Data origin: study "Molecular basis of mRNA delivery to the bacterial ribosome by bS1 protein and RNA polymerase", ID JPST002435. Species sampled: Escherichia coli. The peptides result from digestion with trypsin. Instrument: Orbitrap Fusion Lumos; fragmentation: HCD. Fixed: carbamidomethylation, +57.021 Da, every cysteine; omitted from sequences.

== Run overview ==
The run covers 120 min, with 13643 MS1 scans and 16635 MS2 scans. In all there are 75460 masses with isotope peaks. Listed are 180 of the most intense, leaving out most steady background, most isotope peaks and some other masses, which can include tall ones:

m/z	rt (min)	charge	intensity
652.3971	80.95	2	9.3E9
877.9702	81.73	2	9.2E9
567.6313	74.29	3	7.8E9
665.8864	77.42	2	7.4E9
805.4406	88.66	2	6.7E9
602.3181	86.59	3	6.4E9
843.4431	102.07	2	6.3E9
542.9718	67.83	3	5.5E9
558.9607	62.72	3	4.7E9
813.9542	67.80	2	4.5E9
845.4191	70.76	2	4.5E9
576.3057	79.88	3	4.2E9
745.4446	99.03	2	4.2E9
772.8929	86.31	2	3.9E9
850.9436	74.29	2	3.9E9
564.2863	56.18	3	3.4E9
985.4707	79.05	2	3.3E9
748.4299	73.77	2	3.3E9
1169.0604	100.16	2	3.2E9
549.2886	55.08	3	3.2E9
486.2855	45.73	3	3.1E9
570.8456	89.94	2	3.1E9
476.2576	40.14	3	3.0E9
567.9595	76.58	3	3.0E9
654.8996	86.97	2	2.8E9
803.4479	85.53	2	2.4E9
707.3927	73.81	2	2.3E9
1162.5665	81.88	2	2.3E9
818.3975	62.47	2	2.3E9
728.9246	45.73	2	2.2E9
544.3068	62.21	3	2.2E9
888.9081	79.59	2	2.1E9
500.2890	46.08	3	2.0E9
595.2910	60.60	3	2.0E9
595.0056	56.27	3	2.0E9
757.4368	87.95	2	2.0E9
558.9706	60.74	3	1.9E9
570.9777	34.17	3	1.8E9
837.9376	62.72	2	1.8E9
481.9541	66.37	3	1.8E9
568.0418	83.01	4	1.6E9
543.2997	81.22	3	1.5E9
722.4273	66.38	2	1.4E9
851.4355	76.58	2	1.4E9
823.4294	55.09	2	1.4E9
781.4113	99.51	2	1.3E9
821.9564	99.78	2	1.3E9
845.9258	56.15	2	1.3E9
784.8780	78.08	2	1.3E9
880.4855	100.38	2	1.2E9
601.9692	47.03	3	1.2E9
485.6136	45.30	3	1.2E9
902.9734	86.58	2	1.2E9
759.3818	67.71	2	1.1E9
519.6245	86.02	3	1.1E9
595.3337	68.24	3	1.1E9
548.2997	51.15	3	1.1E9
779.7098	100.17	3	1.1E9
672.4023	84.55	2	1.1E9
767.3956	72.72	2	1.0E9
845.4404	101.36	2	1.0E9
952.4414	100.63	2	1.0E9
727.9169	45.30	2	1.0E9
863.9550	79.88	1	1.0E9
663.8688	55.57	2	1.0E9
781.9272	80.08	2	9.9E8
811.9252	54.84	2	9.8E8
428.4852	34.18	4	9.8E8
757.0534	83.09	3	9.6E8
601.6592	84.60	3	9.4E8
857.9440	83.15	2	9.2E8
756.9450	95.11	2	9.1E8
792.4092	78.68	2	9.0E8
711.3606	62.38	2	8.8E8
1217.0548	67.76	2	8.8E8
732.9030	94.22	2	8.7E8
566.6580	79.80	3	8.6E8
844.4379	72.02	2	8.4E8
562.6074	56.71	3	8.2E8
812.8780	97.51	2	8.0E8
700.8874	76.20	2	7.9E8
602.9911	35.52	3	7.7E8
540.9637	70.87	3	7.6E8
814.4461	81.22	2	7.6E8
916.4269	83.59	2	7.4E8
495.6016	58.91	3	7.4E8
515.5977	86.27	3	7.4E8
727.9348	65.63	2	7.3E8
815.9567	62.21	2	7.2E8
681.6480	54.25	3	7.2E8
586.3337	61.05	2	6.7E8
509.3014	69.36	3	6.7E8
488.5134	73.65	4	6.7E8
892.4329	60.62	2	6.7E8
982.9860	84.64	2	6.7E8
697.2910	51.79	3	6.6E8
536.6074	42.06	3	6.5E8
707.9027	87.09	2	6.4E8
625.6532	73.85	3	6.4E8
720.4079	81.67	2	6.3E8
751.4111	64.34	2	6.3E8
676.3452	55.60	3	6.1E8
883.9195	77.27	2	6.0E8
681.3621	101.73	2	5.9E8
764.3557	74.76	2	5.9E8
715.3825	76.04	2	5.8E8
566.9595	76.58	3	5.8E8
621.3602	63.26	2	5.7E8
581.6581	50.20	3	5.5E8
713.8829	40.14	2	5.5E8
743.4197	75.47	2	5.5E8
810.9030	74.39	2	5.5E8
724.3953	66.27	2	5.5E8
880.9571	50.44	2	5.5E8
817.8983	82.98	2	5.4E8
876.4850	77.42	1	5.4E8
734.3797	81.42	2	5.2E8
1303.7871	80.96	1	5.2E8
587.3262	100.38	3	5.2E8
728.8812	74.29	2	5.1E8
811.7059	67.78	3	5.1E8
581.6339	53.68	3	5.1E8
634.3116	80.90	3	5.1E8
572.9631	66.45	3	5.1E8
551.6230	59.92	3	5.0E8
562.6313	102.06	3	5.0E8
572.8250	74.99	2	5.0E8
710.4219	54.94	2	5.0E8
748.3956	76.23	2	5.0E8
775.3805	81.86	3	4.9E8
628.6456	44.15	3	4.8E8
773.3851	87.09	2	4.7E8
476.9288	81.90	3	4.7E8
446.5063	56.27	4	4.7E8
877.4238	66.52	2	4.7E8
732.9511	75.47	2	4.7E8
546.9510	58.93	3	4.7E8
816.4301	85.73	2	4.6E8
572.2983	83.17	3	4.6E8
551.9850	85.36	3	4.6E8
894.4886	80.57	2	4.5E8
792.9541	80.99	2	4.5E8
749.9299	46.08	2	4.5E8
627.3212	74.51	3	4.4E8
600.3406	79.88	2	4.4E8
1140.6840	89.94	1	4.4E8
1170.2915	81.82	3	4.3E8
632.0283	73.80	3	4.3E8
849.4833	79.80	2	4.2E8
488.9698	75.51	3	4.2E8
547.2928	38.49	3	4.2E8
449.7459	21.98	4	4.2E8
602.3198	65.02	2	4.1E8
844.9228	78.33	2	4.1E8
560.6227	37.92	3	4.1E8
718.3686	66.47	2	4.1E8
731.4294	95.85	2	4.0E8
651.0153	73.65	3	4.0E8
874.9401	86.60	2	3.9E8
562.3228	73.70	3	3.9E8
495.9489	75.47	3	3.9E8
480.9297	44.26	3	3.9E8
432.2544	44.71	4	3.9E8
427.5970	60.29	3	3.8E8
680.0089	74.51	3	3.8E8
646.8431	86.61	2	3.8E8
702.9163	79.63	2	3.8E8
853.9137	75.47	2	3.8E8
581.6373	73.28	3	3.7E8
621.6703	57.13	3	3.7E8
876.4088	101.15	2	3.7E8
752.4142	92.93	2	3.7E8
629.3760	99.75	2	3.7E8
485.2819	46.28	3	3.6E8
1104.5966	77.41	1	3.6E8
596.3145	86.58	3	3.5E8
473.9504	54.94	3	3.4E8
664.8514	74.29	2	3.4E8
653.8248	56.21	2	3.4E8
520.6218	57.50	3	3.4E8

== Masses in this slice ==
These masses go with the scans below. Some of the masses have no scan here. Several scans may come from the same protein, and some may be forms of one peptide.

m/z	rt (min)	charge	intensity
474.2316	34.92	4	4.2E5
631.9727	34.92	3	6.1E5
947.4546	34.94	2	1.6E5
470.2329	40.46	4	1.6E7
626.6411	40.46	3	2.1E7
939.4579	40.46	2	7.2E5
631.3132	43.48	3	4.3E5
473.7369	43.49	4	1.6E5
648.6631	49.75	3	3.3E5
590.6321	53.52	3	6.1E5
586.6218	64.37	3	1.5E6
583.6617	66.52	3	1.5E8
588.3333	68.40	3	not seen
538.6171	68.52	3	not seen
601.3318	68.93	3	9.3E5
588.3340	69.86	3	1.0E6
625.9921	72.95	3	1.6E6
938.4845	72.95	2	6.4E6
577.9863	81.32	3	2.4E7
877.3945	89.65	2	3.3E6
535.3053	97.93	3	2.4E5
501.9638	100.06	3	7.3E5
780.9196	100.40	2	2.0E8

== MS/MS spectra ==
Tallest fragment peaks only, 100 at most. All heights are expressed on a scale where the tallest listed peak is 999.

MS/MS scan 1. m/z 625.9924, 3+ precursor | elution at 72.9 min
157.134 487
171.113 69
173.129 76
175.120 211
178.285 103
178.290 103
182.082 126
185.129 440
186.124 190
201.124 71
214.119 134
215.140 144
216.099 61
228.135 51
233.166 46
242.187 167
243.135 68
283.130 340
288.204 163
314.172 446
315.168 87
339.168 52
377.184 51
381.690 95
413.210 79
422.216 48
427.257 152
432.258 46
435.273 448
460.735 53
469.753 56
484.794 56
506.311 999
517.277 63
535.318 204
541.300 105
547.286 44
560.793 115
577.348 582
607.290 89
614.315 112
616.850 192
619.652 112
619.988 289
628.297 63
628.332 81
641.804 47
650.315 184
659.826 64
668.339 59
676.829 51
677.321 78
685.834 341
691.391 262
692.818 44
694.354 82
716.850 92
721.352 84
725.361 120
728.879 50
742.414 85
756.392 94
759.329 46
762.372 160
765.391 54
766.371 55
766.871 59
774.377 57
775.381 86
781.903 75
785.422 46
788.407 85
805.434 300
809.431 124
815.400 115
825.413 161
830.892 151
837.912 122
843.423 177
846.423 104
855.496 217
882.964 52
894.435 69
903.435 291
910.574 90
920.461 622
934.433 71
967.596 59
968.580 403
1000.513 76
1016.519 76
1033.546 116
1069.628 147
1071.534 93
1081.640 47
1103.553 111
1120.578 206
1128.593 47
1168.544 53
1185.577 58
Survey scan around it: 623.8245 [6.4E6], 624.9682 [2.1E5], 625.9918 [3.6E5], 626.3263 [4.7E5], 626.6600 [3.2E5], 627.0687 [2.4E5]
Likeliest peptide: ALEINSQSLDNNAAFIR, 0.99
Labelled peaks:
- 175.120: y1
- 288.204: y2
- 435.273: y3
- 506.311: y4
- 577.348: y5
- 691.391: y6
- 805.434: y7
- 920.461: y8
- 460.735: y8(2+)
- 1033.546: y9
- 517.277: y9(2+)
- 1120.578: y10
- 560.793: y10(2+)
- 668.339: y12(2+)
- 725.361: y13(2+)
- 781.903: y14(2+)
- 846.423: y15(2+)
- 185.129: b2
- 314.172: b3
- 427.257: b4
- 541.300: b5
- 628.332: b6
- 756.392: b7
- 843.423: b8
- 1071.534: b10
- 1185.577: b11
- 788.407: y7-NH3
- 903.435: y8-NH3
- 1016.519: y9-NH3
- 1103.553: y10-NH3
- 659.826: y12-NH3(2+)
- 716.850: y13-NH3(2+)
- 837.912: y15-NH3(2+)
- 825.413: b8-H2O
- 1168.544: b11-NH3
- 157.134: a2
- 619.988: parent-H2O(3+)
- 173.129: internal SL-CO
- 201.124: internal SL
- 215.140: internal LE-CO
- 216.099: internal SQ
- 228.135: internal IN
- 243.135: internal LE
- 315.168: internal INS

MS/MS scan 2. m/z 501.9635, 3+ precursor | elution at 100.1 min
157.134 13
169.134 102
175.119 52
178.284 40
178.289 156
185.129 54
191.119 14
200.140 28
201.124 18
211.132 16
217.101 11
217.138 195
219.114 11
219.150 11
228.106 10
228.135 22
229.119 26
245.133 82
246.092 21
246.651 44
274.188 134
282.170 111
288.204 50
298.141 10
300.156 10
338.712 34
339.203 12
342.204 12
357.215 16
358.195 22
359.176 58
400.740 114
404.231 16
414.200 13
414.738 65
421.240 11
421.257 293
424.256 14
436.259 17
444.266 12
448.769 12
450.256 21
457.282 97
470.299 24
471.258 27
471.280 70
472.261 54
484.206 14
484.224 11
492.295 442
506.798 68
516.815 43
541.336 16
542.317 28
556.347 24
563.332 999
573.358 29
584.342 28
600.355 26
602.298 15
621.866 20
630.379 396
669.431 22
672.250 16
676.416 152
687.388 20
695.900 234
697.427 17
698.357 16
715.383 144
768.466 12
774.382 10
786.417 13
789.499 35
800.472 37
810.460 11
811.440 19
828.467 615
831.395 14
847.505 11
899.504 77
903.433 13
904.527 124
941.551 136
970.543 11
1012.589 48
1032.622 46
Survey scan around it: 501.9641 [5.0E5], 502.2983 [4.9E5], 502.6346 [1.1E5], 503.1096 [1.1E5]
Likeliest peptide: IMNLKDIIAAFVR, 0.99
Labelled peaks:
- 175.119: y1
- 274.188: y2
- 421.257: y3
- 211.132: y3(2+)
- 492.295: y4
- 246.651: y4(2+)
- 563.332: y5
- 282.170: y5(2+)
- 676.416: y6
- 338.712: y6(2+)
- 789.499: y7
- 904.527: y8
- 1032.622: y9
- 516.815: y9(2+)
- 573.358: y10(2+)
- 630.379: y11(2+)
- 695.900: y12(2+)
- 245.133: b2
- 359.176: b3
- 472.261: b4
- 600.355: b5
- 715.383: b6
- 358.195: b6(2+)
- 828.467: b7
- 414.738: b7(2+)
- 941.551: b8
- 471.280: b8(2+)
- 1012.589: b9
- 506.798: b9(2+)
- 542.317: b10(2+)
- 404.231: y3-NH3
- 621.866: y11-NH3(2+)
- 687.388: y12-NH3(2+)
- 698.357: b6-NH3
- 810.460: b7-H2O
- 811.440: b7-NH3
- 217.138: a2
- 444.266: a4
- 800.472: a7
- 157.134: internal IA-CO
- 185.129: internal IA
- 191.119: internal AF-CO
- 200.140: internal NL-CO
- 201.124: internal DI-CO
- 219.114: internal AF
- 228.135: internal NL
- 229.119: internal DI
- 246.092: internal MN
- 342.204: internal DII
- 357.215: internal LKD
- 470.299: internal LKDI
- 471.258: internal NLKD

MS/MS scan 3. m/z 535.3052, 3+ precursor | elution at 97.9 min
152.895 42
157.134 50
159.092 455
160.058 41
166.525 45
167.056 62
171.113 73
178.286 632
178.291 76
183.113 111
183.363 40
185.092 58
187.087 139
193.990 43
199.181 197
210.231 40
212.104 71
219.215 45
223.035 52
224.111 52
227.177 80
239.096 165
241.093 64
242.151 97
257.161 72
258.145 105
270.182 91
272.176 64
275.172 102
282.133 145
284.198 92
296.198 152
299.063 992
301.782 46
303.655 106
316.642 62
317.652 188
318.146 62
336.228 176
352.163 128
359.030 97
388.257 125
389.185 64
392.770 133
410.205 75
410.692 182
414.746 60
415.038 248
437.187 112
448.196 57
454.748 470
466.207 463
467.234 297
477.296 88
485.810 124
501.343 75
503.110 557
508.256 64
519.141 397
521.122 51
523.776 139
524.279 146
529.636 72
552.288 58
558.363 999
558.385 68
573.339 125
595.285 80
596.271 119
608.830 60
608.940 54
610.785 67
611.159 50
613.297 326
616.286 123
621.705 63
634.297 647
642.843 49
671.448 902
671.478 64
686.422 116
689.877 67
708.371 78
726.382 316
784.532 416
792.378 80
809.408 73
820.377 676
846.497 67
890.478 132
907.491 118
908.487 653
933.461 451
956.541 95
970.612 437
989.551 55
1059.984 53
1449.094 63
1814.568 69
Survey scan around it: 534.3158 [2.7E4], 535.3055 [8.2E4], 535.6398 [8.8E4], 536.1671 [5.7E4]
Likeliest peptide: N[Deamidated]HVNPAWLIGLLQK, 0.95
Labelled peaks:
- 275.172: y2
- 388.257: y3
- 501.343: y4
- 558.363: y5
- 671.448: y6
- 336.228: y6(2+)
- 784.532: y7
- 392.770: y7(2+)
- 970.612: y8
- 485.810: y8(2+)
- 352.163: b3
- 466.207: b4
- 282.133: b5(2+)
- 634.297: b6
- 317.652: b6(2+)
- 820.377: b7
- 410.692: b7(2+)
- 933.461: b8
- 467.234: b8(2+)
- 523.776: b9(2+)
- 552.288: b10(2+)
- 608.830: b11(2+)
- 257.161: y2-H2O
- 258.145: y2-NH3
- 477.296: y8-NH3(2+)
- 448.196: b4-H2O
- 616.286: b6-H2O
- 792.378: a7
- 171.113: internal IG
- 199.181: internal LI-CO
- 212.104: internal NP
- 227.177: internal LI
- 242.151: internal LQ
- 284.198: internal LIG
- 159.092: imm W
- 524.279: b9(2+) iso1

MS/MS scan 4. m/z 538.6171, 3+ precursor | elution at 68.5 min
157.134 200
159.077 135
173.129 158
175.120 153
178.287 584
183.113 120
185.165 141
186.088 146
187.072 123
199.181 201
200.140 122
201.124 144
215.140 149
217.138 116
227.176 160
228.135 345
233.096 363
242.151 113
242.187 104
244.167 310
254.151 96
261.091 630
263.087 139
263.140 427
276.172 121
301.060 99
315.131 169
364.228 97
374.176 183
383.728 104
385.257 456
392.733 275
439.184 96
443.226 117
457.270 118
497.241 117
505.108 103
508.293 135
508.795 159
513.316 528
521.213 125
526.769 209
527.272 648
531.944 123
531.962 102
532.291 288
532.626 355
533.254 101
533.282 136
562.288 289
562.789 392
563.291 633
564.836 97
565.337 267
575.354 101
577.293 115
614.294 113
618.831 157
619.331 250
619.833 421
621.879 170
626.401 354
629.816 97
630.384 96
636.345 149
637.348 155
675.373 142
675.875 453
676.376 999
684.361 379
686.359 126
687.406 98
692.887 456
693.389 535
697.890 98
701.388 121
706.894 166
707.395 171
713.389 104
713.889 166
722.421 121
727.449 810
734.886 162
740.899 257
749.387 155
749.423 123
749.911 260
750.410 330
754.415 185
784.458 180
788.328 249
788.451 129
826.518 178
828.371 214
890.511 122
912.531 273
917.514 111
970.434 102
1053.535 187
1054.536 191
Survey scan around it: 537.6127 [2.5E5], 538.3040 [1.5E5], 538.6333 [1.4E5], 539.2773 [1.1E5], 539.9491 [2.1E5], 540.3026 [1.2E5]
Likeliest peptide: NAELACEVTLQPLR, 0.99
Labelled peaks:
- 175.120: y1
- 385.257: y3
- 513.316: y4
- 626.401: y5
- 727.449: y6
- 364.228: y6(2+)
- 826.518: y7
- 186.088: b2
- 315.131: b3
- 788.328: b7
- 970.434: b9-H2O

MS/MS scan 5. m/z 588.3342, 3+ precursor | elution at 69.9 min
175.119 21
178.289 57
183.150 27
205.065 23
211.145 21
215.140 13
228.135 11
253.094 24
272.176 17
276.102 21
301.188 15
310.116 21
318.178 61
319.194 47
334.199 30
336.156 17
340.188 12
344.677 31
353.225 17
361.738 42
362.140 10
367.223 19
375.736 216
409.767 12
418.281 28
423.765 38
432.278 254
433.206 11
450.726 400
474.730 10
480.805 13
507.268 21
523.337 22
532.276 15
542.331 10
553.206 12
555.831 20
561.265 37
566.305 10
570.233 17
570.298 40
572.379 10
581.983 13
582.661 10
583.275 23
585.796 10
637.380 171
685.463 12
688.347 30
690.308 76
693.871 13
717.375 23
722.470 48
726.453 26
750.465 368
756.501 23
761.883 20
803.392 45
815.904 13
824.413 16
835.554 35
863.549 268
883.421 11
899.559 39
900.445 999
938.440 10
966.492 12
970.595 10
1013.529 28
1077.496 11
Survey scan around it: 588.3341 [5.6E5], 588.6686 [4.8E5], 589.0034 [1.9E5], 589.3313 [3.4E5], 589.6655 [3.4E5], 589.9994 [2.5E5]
Likeliest peptide: GRPIVNLLPLEQDE[Methyl]R, 0.90
Labelled peaks:
- 175.119: y1
- 318.178: y2
- 433.206: y3
- 561.265: y4
- 690.308: y5
- 803.392: y6
- 900.445: y7
- 450.726: y7(2+)
- 1013.529: y8
- 507.268: y8(2+)
- 523.337: b5
- 637.380: b6
- 319.194: b6(2+)
- 750.465: b7
- 375.736: b7(2+)
- 863.549: b8
- 432.278: b8(2+)
- 480.805: b9(2+)
- 883.421: y7-NH3
- 367.223: b7-NH3(2+)
- 423.765: b8-NH3(2+)
- 722.470: a7
- 835.554: a8
- 582.661: parent-NH3(3+)
- 183.150: internal PI-CO
- 211.145: internal PI
- 228.135: internal NL
- 340.188: internal PLE
- 583.275: internal PLEQD

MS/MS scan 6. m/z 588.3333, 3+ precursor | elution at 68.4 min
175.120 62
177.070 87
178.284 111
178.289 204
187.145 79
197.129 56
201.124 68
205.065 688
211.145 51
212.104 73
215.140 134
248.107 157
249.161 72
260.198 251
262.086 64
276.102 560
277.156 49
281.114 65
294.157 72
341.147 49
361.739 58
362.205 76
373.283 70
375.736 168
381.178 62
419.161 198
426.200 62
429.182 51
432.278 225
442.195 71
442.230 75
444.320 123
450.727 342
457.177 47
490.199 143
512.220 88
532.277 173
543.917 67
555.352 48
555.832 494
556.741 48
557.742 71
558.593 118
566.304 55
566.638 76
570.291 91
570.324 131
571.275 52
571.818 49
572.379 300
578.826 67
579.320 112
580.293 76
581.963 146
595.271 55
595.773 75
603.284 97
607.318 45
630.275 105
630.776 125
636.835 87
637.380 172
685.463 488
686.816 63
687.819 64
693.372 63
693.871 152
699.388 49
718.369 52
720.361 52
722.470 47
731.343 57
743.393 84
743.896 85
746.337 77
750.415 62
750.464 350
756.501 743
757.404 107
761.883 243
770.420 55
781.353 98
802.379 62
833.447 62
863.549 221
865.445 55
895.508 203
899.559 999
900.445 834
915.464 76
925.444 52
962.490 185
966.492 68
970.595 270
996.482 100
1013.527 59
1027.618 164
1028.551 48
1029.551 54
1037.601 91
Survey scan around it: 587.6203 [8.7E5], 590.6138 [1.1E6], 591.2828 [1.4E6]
Likeliest peptide: unidentified

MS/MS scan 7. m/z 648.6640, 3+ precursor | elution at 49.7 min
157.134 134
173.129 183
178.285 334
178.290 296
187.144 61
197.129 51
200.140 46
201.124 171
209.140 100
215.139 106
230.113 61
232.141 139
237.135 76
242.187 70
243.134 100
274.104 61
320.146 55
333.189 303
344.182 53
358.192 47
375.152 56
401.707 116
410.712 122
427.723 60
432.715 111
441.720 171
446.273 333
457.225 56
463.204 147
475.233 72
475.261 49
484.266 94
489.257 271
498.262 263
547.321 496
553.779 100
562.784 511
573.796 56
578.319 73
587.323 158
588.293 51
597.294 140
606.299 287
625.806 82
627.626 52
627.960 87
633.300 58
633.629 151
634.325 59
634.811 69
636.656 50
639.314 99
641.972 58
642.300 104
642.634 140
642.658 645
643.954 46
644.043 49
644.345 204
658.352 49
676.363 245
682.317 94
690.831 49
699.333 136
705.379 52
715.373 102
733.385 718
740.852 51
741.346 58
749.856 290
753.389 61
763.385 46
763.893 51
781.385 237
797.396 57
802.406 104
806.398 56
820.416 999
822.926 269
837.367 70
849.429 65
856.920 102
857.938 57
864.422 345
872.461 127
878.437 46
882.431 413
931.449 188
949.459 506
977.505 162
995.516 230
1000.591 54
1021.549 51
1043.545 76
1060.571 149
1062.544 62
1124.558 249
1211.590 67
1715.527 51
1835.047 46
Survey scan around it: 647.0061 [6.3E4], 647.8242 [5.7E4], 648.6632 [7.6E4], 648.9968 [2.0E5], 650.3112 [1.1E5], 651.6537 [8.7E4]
Likeliest peptide: TQSHVEVTLESGETLTGR, 0.99
Labelled peaks:
- 232.141: y2
- 333.189: y3
- 446.273: y4
- 547.321: y5
- 676.363: y6
- 733.385: y7
- 820.416: y8
- 410.712: y8(2+)
- 949.459: y9
- 475.233: y9(2+)
- 1062.544: y10
- 857.938: y16(2+)
- 230.113: b2
- 682.317: b6
- 781.385: b7
- 882.431: b8
- 441.720: b8(2+)
- 995.516: b9
- 498.262: b9(2+)
- 1124.558: b10
- 562.784: b10(2+)
- 1211.590: b11
- 606.299: b11(2+)
- 634.811: b12(2+)
- 699.333: b13(2+)
- 749.856: b14(2+)
- 806.398: b15(2+)
- 856.920: b16(2+)
- 658.352: y6-H2O
- 715.373: y7-H2O
- 358.192: y7-H2O(2+)
- 802.406: y8-H2O
- 401.707: y8-H2O(2+)
- 931.449: y9-H2O
- 849.429: y16-NH3(2+)
- 864.422: b8-H2O
- 432.715: b8-H2O(2+)
- 977.505: b9-H2O
- 489.257: b9-H2O(2+)
- 553.779: b10-H2O(2+)
- 597.294: b11-H2O(2+)
- 625.806: b12-H2O(2+)
- 740.852: b14-H2O(2+)
- 741.346: b14-NH3(2+)
- 797.396: b15-H2O(2+)
- 753.389: a7
- 642.658: parent-H2O(3+)
- 173.129: internal VT-CO
- 187.144: internal TL-CO
- 197.129: internal TL-H2O
- 201.124: internal VT
- 209.140: internal HV-CO
- 215.139: internal TL
- 237.135: internal HV
- 243.134: internal LE
- 274.104: internal ESG
- 344.182: internal TLE
- 375.152: internal SGET

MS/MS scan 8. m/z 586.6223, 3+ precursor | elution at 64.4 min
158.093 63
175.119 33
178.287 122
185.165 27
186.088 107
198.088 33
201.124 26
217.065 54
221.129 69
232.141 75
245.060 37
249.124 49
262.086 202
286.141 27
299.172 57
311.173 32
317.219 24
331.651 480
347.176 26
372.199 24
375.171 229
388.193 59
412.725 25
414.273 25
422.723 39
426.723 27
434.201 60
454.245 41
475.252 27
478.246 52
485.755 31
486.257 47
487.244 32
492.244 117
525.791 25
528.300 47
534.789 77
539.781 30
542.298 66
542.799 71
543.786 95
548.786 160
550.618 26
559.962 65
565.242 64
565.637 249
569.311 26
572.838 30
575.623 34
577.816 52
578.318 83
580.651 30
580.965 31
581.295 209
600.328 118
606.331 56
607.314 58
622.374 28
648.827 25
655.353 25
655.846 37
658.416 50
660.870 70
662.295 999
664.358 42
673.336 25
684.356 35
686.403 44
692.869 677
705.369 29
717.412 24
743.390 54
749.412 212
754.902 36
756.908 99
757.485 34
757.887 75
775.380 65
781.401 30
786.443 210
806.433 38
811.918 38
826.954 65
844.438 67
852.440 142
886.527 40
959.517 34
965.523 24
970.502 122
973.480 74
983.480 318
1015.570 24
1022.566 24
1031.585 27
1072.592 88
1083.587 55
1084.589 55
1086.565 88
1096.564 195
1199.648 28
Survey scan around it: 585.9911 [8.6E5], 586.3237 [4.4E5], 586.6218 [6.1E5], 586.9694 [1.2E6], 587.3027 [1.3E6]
Likeliest peptide: FTQHGPLAMLPMSDGR, 0.99
Labelled peaks:
- 175.119: y1
- 232.141: y2
- 434.201: y4
- 565.242: y5
- 662.295: y6
- 331.651: y6(2+)
- 775.380: y7
- 388.193: y7(2+)
- 249.124: b2
- 781.401: b7
- 852.440: b8
- 426.723: b8(2+)
- 983.480: b9
- 492.244: b9(2+)
- 1096.564: b10
- 548.786: b10(2+)
- 158.093: y1-NH3
- 539.781: b10-H2O(2+)
- 221.129: a2
Probably co-isolated: M[Oxidation]NIGQILETHLGM[Oxidation]AAK, charge 3, m/z 586.97; its peaks: b2 262.086, b3 375.171, y6 606.331, b6 673.336, y7 743.390, y8 844.438, y9 973.480, y10 1086.565, y11 1199.648

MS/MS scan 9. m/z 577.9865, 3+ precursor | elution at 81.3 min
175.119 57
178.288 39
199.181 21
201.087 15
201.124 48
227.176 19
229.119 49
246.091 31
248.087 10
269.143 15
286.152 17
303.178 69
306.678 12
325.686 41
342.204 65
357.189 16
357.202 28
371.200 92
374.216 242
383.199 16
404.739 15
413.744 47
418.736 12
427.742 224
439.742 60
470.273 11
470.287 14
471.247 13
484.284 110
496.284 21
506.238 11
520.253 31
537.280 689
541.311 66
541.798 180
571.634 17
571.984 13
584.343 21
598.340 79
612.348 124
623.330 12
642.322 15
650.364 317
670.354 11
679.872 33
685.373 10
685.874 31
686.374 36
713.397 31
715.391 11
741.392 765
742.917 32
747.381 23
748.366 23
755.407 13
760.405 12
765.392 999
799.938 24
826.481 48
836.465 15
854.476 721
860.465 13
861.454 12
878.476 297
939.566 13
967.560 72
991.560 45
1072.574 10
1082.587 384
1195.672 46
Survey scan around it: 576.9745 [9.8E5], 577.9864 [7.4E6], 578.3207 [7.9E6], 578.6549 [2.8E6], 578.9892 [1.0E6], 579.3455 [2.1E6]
Likeliest peptide: VRDVAAELLDIYAQR, 0.99
Labelled peaks:
- 175.119: y1
- 303.178: y2
- 374.216: y3
- 537.280: y4
- 269.143: y4(2+)
- 650.364: y5
- 325.686: y5(2+)
- 765.392: y6
- 383.199: y6(2+)
- 878.476: y7
- 439.742: y7(2+)
- 991.560: y8
- 496.284: y8(2+)
- 470.273: b4
- 541.311: b5
- 612.348: b6
- 306.678: b6(2+)
- 741.392: b7
- 854.476: b8
- 427.742: b8(2+)
- 967.560: b9
- 484.284: b9(2+)
- 1082.587: b10
- 541.798: b10(2+)
- 1195.672: b11
- 598.340: b11(2+)
- 679.872: b12(2+)
- 715.391: b13(2+)
- 286.152: y2-NH3
- 357.189: y3-NH3
- 520.253: y4-NH3
- 747.381: y6-H2O
- 748.366: y6-NH3
- 860.465: y7-H2O
- 861.454: y7-NH3
- 623.330: y11-NH3(2+)
- 836.465: b8-H2O
- 418.736: b8-H2O(2+)
- 713.397: a7
- 826.481: a8
- 939.566: a9
- 571.984: parent-H2O(3+)
- 199.181: internal LL-CO
- 201.087: internal AE
- 201.124: internal LD-CO
- 227.176: internal LL
- 229.119: internal LD
- 342.204: internal LLD
- 471.247: internal ELLD

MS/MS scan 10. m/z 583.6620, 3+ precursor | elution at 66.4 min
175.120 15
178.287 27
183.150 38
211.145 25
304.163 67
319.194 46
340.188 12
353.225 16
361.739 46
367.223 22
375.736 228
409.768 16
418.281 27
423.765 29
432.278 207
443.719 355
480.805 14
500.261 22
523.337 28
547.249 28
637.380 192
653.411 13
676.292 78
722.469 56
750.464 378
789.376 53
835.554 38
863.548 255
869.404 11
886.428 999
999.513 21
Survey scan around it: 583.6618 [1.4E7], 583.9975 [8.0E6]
Against scan 5, this peptide measures about 14.02 Da lighter. Recurring here: scan 5's b6, b6(2+), b7, b7(2+), b8, b8(2+), b9(2+) and y1. Shifted by that mass: that scan's y2 to 304.163, y4 to 547.249, y5 to 676.292, y6 to 789.376, y7 to 886.428.
Likeliest peptide: GRPIVNLLPLEQDER, 0.99
Labelled peaks:
- 175.120: y1
- 304.163: y2
- 547.249: y4
- 676.292: y5
- 789.376: y6
- 886.428: y7
- 443.719: y7(2+)
- 999.513: y8
- 500.261: y8(2+)
- 523.337: b5
- 637.380: b6
- 319.194: b6(2+)
- 750.464: b7
- 375.736: b7(2+)
- 863.548: b8
- 432.278: b8(2+)
- 480.805: b9(2+)
- 869.404: y7-NH3
- 367.223: b7-NH3(2+)
- 423.765: b8-NH3(2+)
- 722.469: a7
- 835.554: a8
- 183.150: internal PI-CO
- 211.145: internal PI
- 340.188: internal PLE

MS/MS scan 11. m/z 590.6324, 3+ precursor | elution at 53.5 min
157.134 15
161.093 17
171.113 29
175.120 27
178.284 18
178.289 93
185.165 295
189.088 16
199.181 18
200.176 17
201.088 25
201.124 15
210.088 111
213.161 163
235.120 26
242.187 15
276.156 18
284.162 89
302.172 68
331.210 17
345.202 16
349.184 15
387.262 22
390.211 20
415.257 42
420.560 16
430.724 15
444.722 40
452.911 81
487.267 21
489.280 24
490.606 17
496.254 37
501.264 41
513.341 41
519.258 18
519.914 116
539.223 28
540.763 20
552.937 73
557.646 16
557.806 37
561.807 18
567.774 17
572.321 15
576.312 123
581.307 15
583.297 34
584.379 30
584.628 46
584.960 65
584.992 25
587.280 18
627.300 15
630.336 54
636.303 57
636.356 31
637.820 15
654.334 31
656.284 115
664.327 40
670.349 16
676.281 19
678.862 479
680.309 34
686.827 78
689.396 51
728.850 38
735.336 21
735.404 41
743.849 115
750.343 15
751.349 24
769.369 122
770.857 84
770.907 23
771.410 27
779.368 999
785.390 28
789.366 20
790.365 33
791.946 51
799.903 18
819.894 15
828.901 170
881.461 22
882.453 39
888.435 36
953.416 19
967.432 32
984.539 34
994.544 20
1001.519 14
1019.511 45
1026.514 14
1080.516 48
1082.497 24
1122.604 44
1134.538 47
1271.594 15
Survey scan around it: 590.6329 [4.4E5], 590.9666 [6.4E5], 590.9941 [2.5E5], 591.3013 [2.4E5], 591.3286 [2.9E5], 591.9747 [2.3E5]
Likeliest peptide: LVANTHDHILCFSSR, 0.99
Labelled peaks:
- 175.120: y1
- 349.184: y3
- 496.254: y4
- 656.284: y5
- 769.369: y6
- 882.453: y7
- 1019.511: y8
- 1134.538: y9
- 567.774: y9(2+)
- 1271.594: y10
- 636.303: y10(2+)
- 686.827: y11(2+)
- 743.849: y12(2+)
- 779.368: y13(2+)
- 519.914: y13(3+)
- 828.901: y14(2+)
- 552.937: y14(3+)
- 213.161: b2
- 888.435: b8
- 444.722: b8(2+)
- 1001.519: b9
- 501.264: b9(2+)
- 557.806: b10(2+)
- 637.820: b11(2+)
- 627.300: y10-H2O(2+)
- 735.336: y12-NH3(2+)
- 770.857: y13-NH3(2+)
- 819.894: y14-H2O(2+)
- 185.165: a2
- 584.628: parent-H2O(3+)
- 584.960: parent-NH3(3+)
- 171.113: internal VA

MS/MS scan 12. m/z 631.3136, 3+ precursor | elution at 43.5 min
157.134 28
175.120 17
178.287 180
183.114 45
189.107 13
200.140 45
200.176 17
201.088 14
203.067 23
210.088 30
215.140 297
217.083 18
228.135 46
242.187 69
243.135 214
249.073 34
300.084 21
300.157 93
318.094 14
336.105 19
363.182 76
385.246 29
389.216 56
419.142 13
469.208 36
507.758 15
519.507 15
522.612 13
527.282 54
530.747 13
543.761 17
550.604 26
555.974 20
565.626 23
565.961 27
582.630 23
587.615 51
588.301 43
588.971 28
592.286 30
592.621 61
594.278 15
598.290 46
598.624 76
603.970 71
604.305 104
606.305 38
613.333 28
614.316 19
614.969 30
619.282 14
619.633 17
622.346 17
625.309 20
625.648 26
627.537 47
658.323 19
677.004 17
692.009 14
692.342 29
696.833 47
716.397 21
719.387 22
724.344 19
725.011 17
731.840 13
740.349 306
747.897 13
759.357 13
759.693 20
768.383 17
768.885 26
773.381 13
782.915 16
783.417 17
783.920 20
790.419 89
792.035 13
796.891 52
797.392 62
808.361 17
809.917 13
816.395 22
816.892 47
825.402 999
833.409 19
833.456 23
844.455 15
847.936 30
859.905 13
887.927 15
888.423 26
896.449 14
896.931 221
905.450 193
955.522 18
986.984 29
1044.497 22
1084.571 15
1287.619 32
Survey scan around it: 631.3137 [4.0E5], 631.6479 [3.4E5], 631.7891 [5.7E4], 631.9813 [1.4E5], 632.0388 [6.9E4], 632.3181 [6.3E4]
Likeliest peptide: VE[Methyl]GISALRDESDKDGMR, 0.90
Labelled peaks:
- 175.120: y1
- 363.182: y3
- 606.305: y5
- 808.361: y7
- 469.208: y8(2+)
- 696.833: y12(2+)
- 740.349: y13(2+)
- 796.891: y14(2+)
- 825.402: y15(2+)
- 550.604: y15(3+)
- 896.931: y16(2+)
- 598.290: y16(3+)
- 243.135: b2
- 300.157: b3
- 955.522: b9
- 1084.571: b10
- 731.840: y13-NH3(2+)
- 816.395: y15-H2O(2+)
- 816.892: y15-NH3(2+)
- 887.927: y16-H2O(2+)
- 888.423: y16-NH3(2+)
- 215.140: a2
- 625.309: parent-H2O(3+)
- 201.088: internal E[Methyl]G
- 203.067: internal SD
- 217.083: internal ES
- 385.246: internal ISAL
- 598.624: y16(3+) iso1
- 625.648: parent-H2O(3+) iso1
- 797.392: y14(2+) iso1

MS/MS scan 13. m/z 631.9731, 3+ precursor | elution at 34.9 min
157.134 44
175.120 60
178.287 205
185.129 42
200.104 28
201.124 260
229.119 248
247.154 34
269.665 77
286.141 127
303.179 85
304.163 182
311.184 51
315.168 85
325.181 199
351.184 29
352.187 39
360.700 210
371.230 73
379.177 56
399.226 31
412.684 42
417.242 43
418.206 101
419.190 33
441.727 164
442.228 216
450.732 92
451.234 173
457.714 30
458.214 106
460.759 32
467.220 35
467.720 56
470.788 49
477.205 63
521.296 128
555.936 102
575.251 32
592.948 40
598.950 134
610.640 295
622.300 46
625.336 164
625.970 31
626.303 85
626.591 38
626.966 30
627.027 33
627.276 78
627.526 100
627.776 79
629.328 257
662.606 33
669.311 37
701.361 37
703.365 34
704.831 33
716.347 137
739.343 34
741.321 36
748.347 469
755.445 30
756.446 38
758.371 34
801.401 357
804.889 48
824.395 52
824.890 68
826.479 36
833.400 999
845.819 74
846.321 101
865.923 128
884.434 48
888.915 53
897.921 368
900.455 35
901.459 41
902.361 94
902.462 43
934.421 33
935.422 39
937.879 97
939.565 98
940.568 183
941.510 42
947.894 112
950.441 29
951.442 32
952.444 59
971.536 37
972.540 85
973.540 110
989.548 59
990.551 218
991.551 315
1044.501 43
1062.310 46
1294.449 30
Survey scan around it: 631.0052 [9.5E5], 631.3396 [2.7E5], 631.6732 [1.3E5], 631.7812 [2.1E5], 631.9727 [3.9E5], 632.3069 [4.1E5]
Compared with scan 12, the neutral mass is about 1.98 Da heavier. Recurring here: that scan's y1. Shifted by that mass, divided by the ion's charge: scan 12's y16(2+) to 897.921, y16(3+) to 598.950.
Likeliest peptide: VEGISALRDESDKDGM[Oxidation]R, 0.99
Labelled peaks:
- 175.120: y1
- 379.177: y3
- 622.300: y5
- 412.684: y7(2+)
- 477.205: y8(2+)
- 669.311: y11(2+)
- 704.831: y12(2+)
- 748.347: y13(2+)
- 804.889: y14(2+)
- 833.400: y15(2+)
- 555.936: y15(3+)
- 897.921: y16(2+)
- 598.950: y16(3+)
- 229.119: b2
- 286.141: b3
- 399.226: b4
- 826.479: b8
- 941.510: b9
- 758.371: b14(2+)
- 716.347: y13-CH4SO(2+)
- 739.343: y13-H2O(2+)
- 801.401: y15-CH4SO(2+)
- 824.395: y15-H2O(2+)
- 824.890: y15-NH3(2+)
- 865.923: y16-CH4SO(2+)
- 888.915: y16-H2O(2+)
- 201.124: a2
- 371.230: a4
- 610.640: parent-CH4SO(3+)
- 625.970: parent-H2O(3+)
- 626.303: parent-NH3(3+)

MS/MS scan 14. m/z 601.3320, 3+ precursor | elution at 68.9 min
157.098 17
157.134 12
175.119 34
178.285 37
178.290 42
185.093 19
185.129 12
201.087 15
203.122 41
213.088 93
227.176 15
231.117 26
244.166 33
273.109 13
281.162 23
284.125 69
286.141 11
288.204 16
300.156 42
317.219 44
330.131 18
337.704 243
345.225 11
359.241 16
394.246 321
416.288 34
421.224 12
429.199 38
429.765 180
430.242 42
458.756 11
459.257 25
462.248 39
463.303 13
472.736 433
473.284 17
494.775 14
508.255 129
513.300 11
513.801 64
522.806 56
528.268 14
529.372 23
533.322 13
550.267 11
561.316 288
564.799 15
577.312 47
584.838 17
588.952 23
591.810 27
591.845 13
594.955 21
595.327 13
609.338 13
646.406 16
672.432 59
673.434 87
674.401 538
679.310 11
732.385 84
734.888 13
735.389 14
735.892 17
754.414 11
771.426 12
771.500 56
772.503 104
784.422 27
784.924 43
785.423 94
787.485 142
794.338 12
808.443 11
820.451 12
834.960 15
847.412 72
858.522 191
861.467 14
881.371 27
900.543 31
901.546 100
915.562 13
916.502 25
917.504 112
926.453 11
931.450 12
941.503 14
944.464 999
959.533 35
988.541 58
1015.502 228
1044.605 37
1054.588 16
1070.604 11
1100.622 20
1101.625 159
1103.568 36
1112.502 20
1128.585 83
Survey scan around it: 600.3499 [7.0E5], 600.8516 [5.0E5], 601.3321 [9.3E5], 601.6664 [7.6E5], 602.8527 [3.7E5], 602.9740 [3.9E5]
Likeliest peptide: HAGPVVLIAPDMQNALR, 0.99
Labelled peaks:
- 175.119: y1
- 288.204: y2
- 359.241: y3
- 473.284: y4
- 732.385: y6
- 847.412: y7
- 944.464: y8
- 472.736: y8(2+)
- 1015.502: y9
- 508.255: y9(2+)
- 1128.585: y10
- 564.799: y10(2+)
- 462.248: b5
- 561.316: b6
- 281.162: b6(2+)
- 674.401: b7
- 337.704: b7(2+)
- 787.485: b8
- 394.246: b8(2+)
- 858.522: b9
- 429.765: b9(2+)
- 1070.604: b11
- 926.453: y8-H2O
- 533.322: a6
- 646.406: a7
- 595.327: parent-H2O(3+)
- 157.134: internal IA-CO
- 185.093: internal PD-CO
- 185.129: internal IA
- 213.088: internal PD
- 227.176: internal LI
- 284.125: internal APD

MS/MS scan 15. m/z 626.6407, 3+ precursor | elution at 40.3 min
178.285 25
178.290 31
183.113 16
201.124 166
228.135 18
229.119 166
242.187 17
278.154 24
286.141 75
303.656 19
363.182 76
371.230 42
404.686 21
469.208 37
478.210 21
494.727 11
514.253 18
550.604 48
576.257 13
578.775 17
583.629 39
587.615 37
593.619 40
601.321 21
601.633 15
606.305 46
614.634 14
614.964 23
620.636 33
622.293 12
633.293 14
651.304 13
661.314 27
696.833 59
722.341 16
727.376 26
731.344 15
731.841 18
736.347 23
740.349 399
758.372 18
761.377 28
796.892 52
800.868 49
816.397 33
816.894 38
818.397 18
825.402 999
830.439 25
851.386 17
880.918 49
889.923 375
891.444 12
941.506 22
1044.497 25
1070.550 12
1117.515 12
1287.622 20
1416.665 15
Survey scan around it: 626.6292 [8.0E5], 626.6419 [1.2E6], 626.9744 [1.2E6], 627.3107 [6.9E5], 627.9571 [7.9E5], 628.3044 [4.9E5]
Compared with scan 12, this peptide measures about 14.02 Da lighter. Shared peaks include that scan's y3, y5, y8(2+), y12(2+), y13(2+), y14(2+), y15(2+) and y15(3+). Moved by the same mass, divided by the ion's charge: that scan's b2 to 229.119, b3 to 286.141, b9 to 941.506, b10 to 1070.550, y16(2+) to 889.923.
Likeliest peptide: VEGISALRDESDKDGMR, 0.99
Labelled peaks:
- 363.182: y3
- 478.210: y4
- 606.305: y5
- 303.656: y5(2+)
- 404.686: y7(2+)
- 469.208: y8(2+)
- 661.314: y11(2+)
- 696.833: y12(2+)
- 740.349: y13(2+)
- 796.892: y14(2+)
- 825.402: y15(2+)
- 550.604: y15(3+)
- 889.923: y16(2+)
- 593.619: y16(3+)
- 229.119: b2
- 286.141: b3
- 941.506: b9
- 1070.550: b10
- 758.372: b14(2+)
- 731.344: y13-H2O(2+)
- 731.841: y13-NH3(2+)
- 816.397: y15-H2O(2+)
- 816.894: y15-NH3(2+)
- 880.918: y16-H2O(2+)
- 201.124: a2
- 620.636: parent-H2O(3+)

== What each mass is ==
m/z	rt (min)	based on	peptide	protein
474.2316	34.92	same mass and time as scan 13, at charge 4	VEGISALRDESDKDGM[Oxidation]R	gyrA
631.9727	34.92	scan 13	VEGISALRDESDKDGM[Oxidation]R	gyrA
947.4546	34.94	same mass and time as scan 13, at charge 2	VEGISALRDESDKDGM[Oxidation]R	gyrA
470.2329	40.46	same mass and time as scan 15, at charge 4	VEGISALRDESDKDGMR	gyrA
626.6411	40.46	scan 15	VEGISALRDESDKDGMR	gyrA
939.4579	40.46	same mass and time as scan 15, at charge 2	VEGISALRDESDKDGMR	gyrA
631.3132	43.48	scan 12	VE[Methyl]GISALRDESDKDGMR	gyrA
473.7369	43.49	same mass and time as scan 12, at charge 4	VE[Methyl]GISALRDESDKDGMR	gyrA
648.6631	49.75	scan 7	TQSHVEVTLESGETLTGR	ubiH
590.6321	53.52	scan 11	LVANTHDHILCFSSR	gyrA
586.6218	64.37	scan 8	FTQHGPLAMLPMSDGR	ubiH
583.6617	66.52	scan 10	GRPIVNLLPLEQDER	gyrA
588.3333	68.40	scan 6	not assigned	-
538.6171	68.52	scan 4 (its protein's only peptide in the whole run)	NAELACEVTLQPLR	hemE (rests on one peptide)
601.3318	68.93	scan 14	HAGPVVLIAPDMQNALR	mfd
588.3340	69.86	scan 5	GRPIVNLLPLEQDE[Methyl]R	gyrA
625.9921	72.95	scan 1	ALEINSQSLDNNAAFIR	nanR
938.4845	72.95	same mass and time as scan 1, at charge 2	ALEINSQSLDNNAAFIR	nanR
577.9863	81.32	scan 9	VRDVAAELLDIYAQR	mfd
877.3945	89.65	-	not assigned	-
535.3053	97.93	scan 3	N[Deamidated]HVNPAWLIGLLQK	mfd
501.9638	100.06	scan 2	IMNLKDIIAAFVR	gyrA
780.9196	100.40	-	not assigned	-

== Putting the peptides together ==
- Scans 2, 5, 10, 11, 12, 13 and 15: 4 peptides of DNA gyrase subunit A (gyrA, P0AES4). These scans cover residues 286-302, 344-356, 582-596 and 616-630 of its 875 residues.
- Scans 3, 9 and 14: 3 peptides of Transcription-repair-coupling factor (mfd, P30958). These scans cover residues 38-54, 561-575 and 1093-1106 of its 1148 residues.
- Scans 7 and 8: 2 peptides of 2-octaprenyl-6-methoxyphenol hydroxylase (ubiH, P25534). These scans cover residues 139-156 and 204-219 of its 392 residues.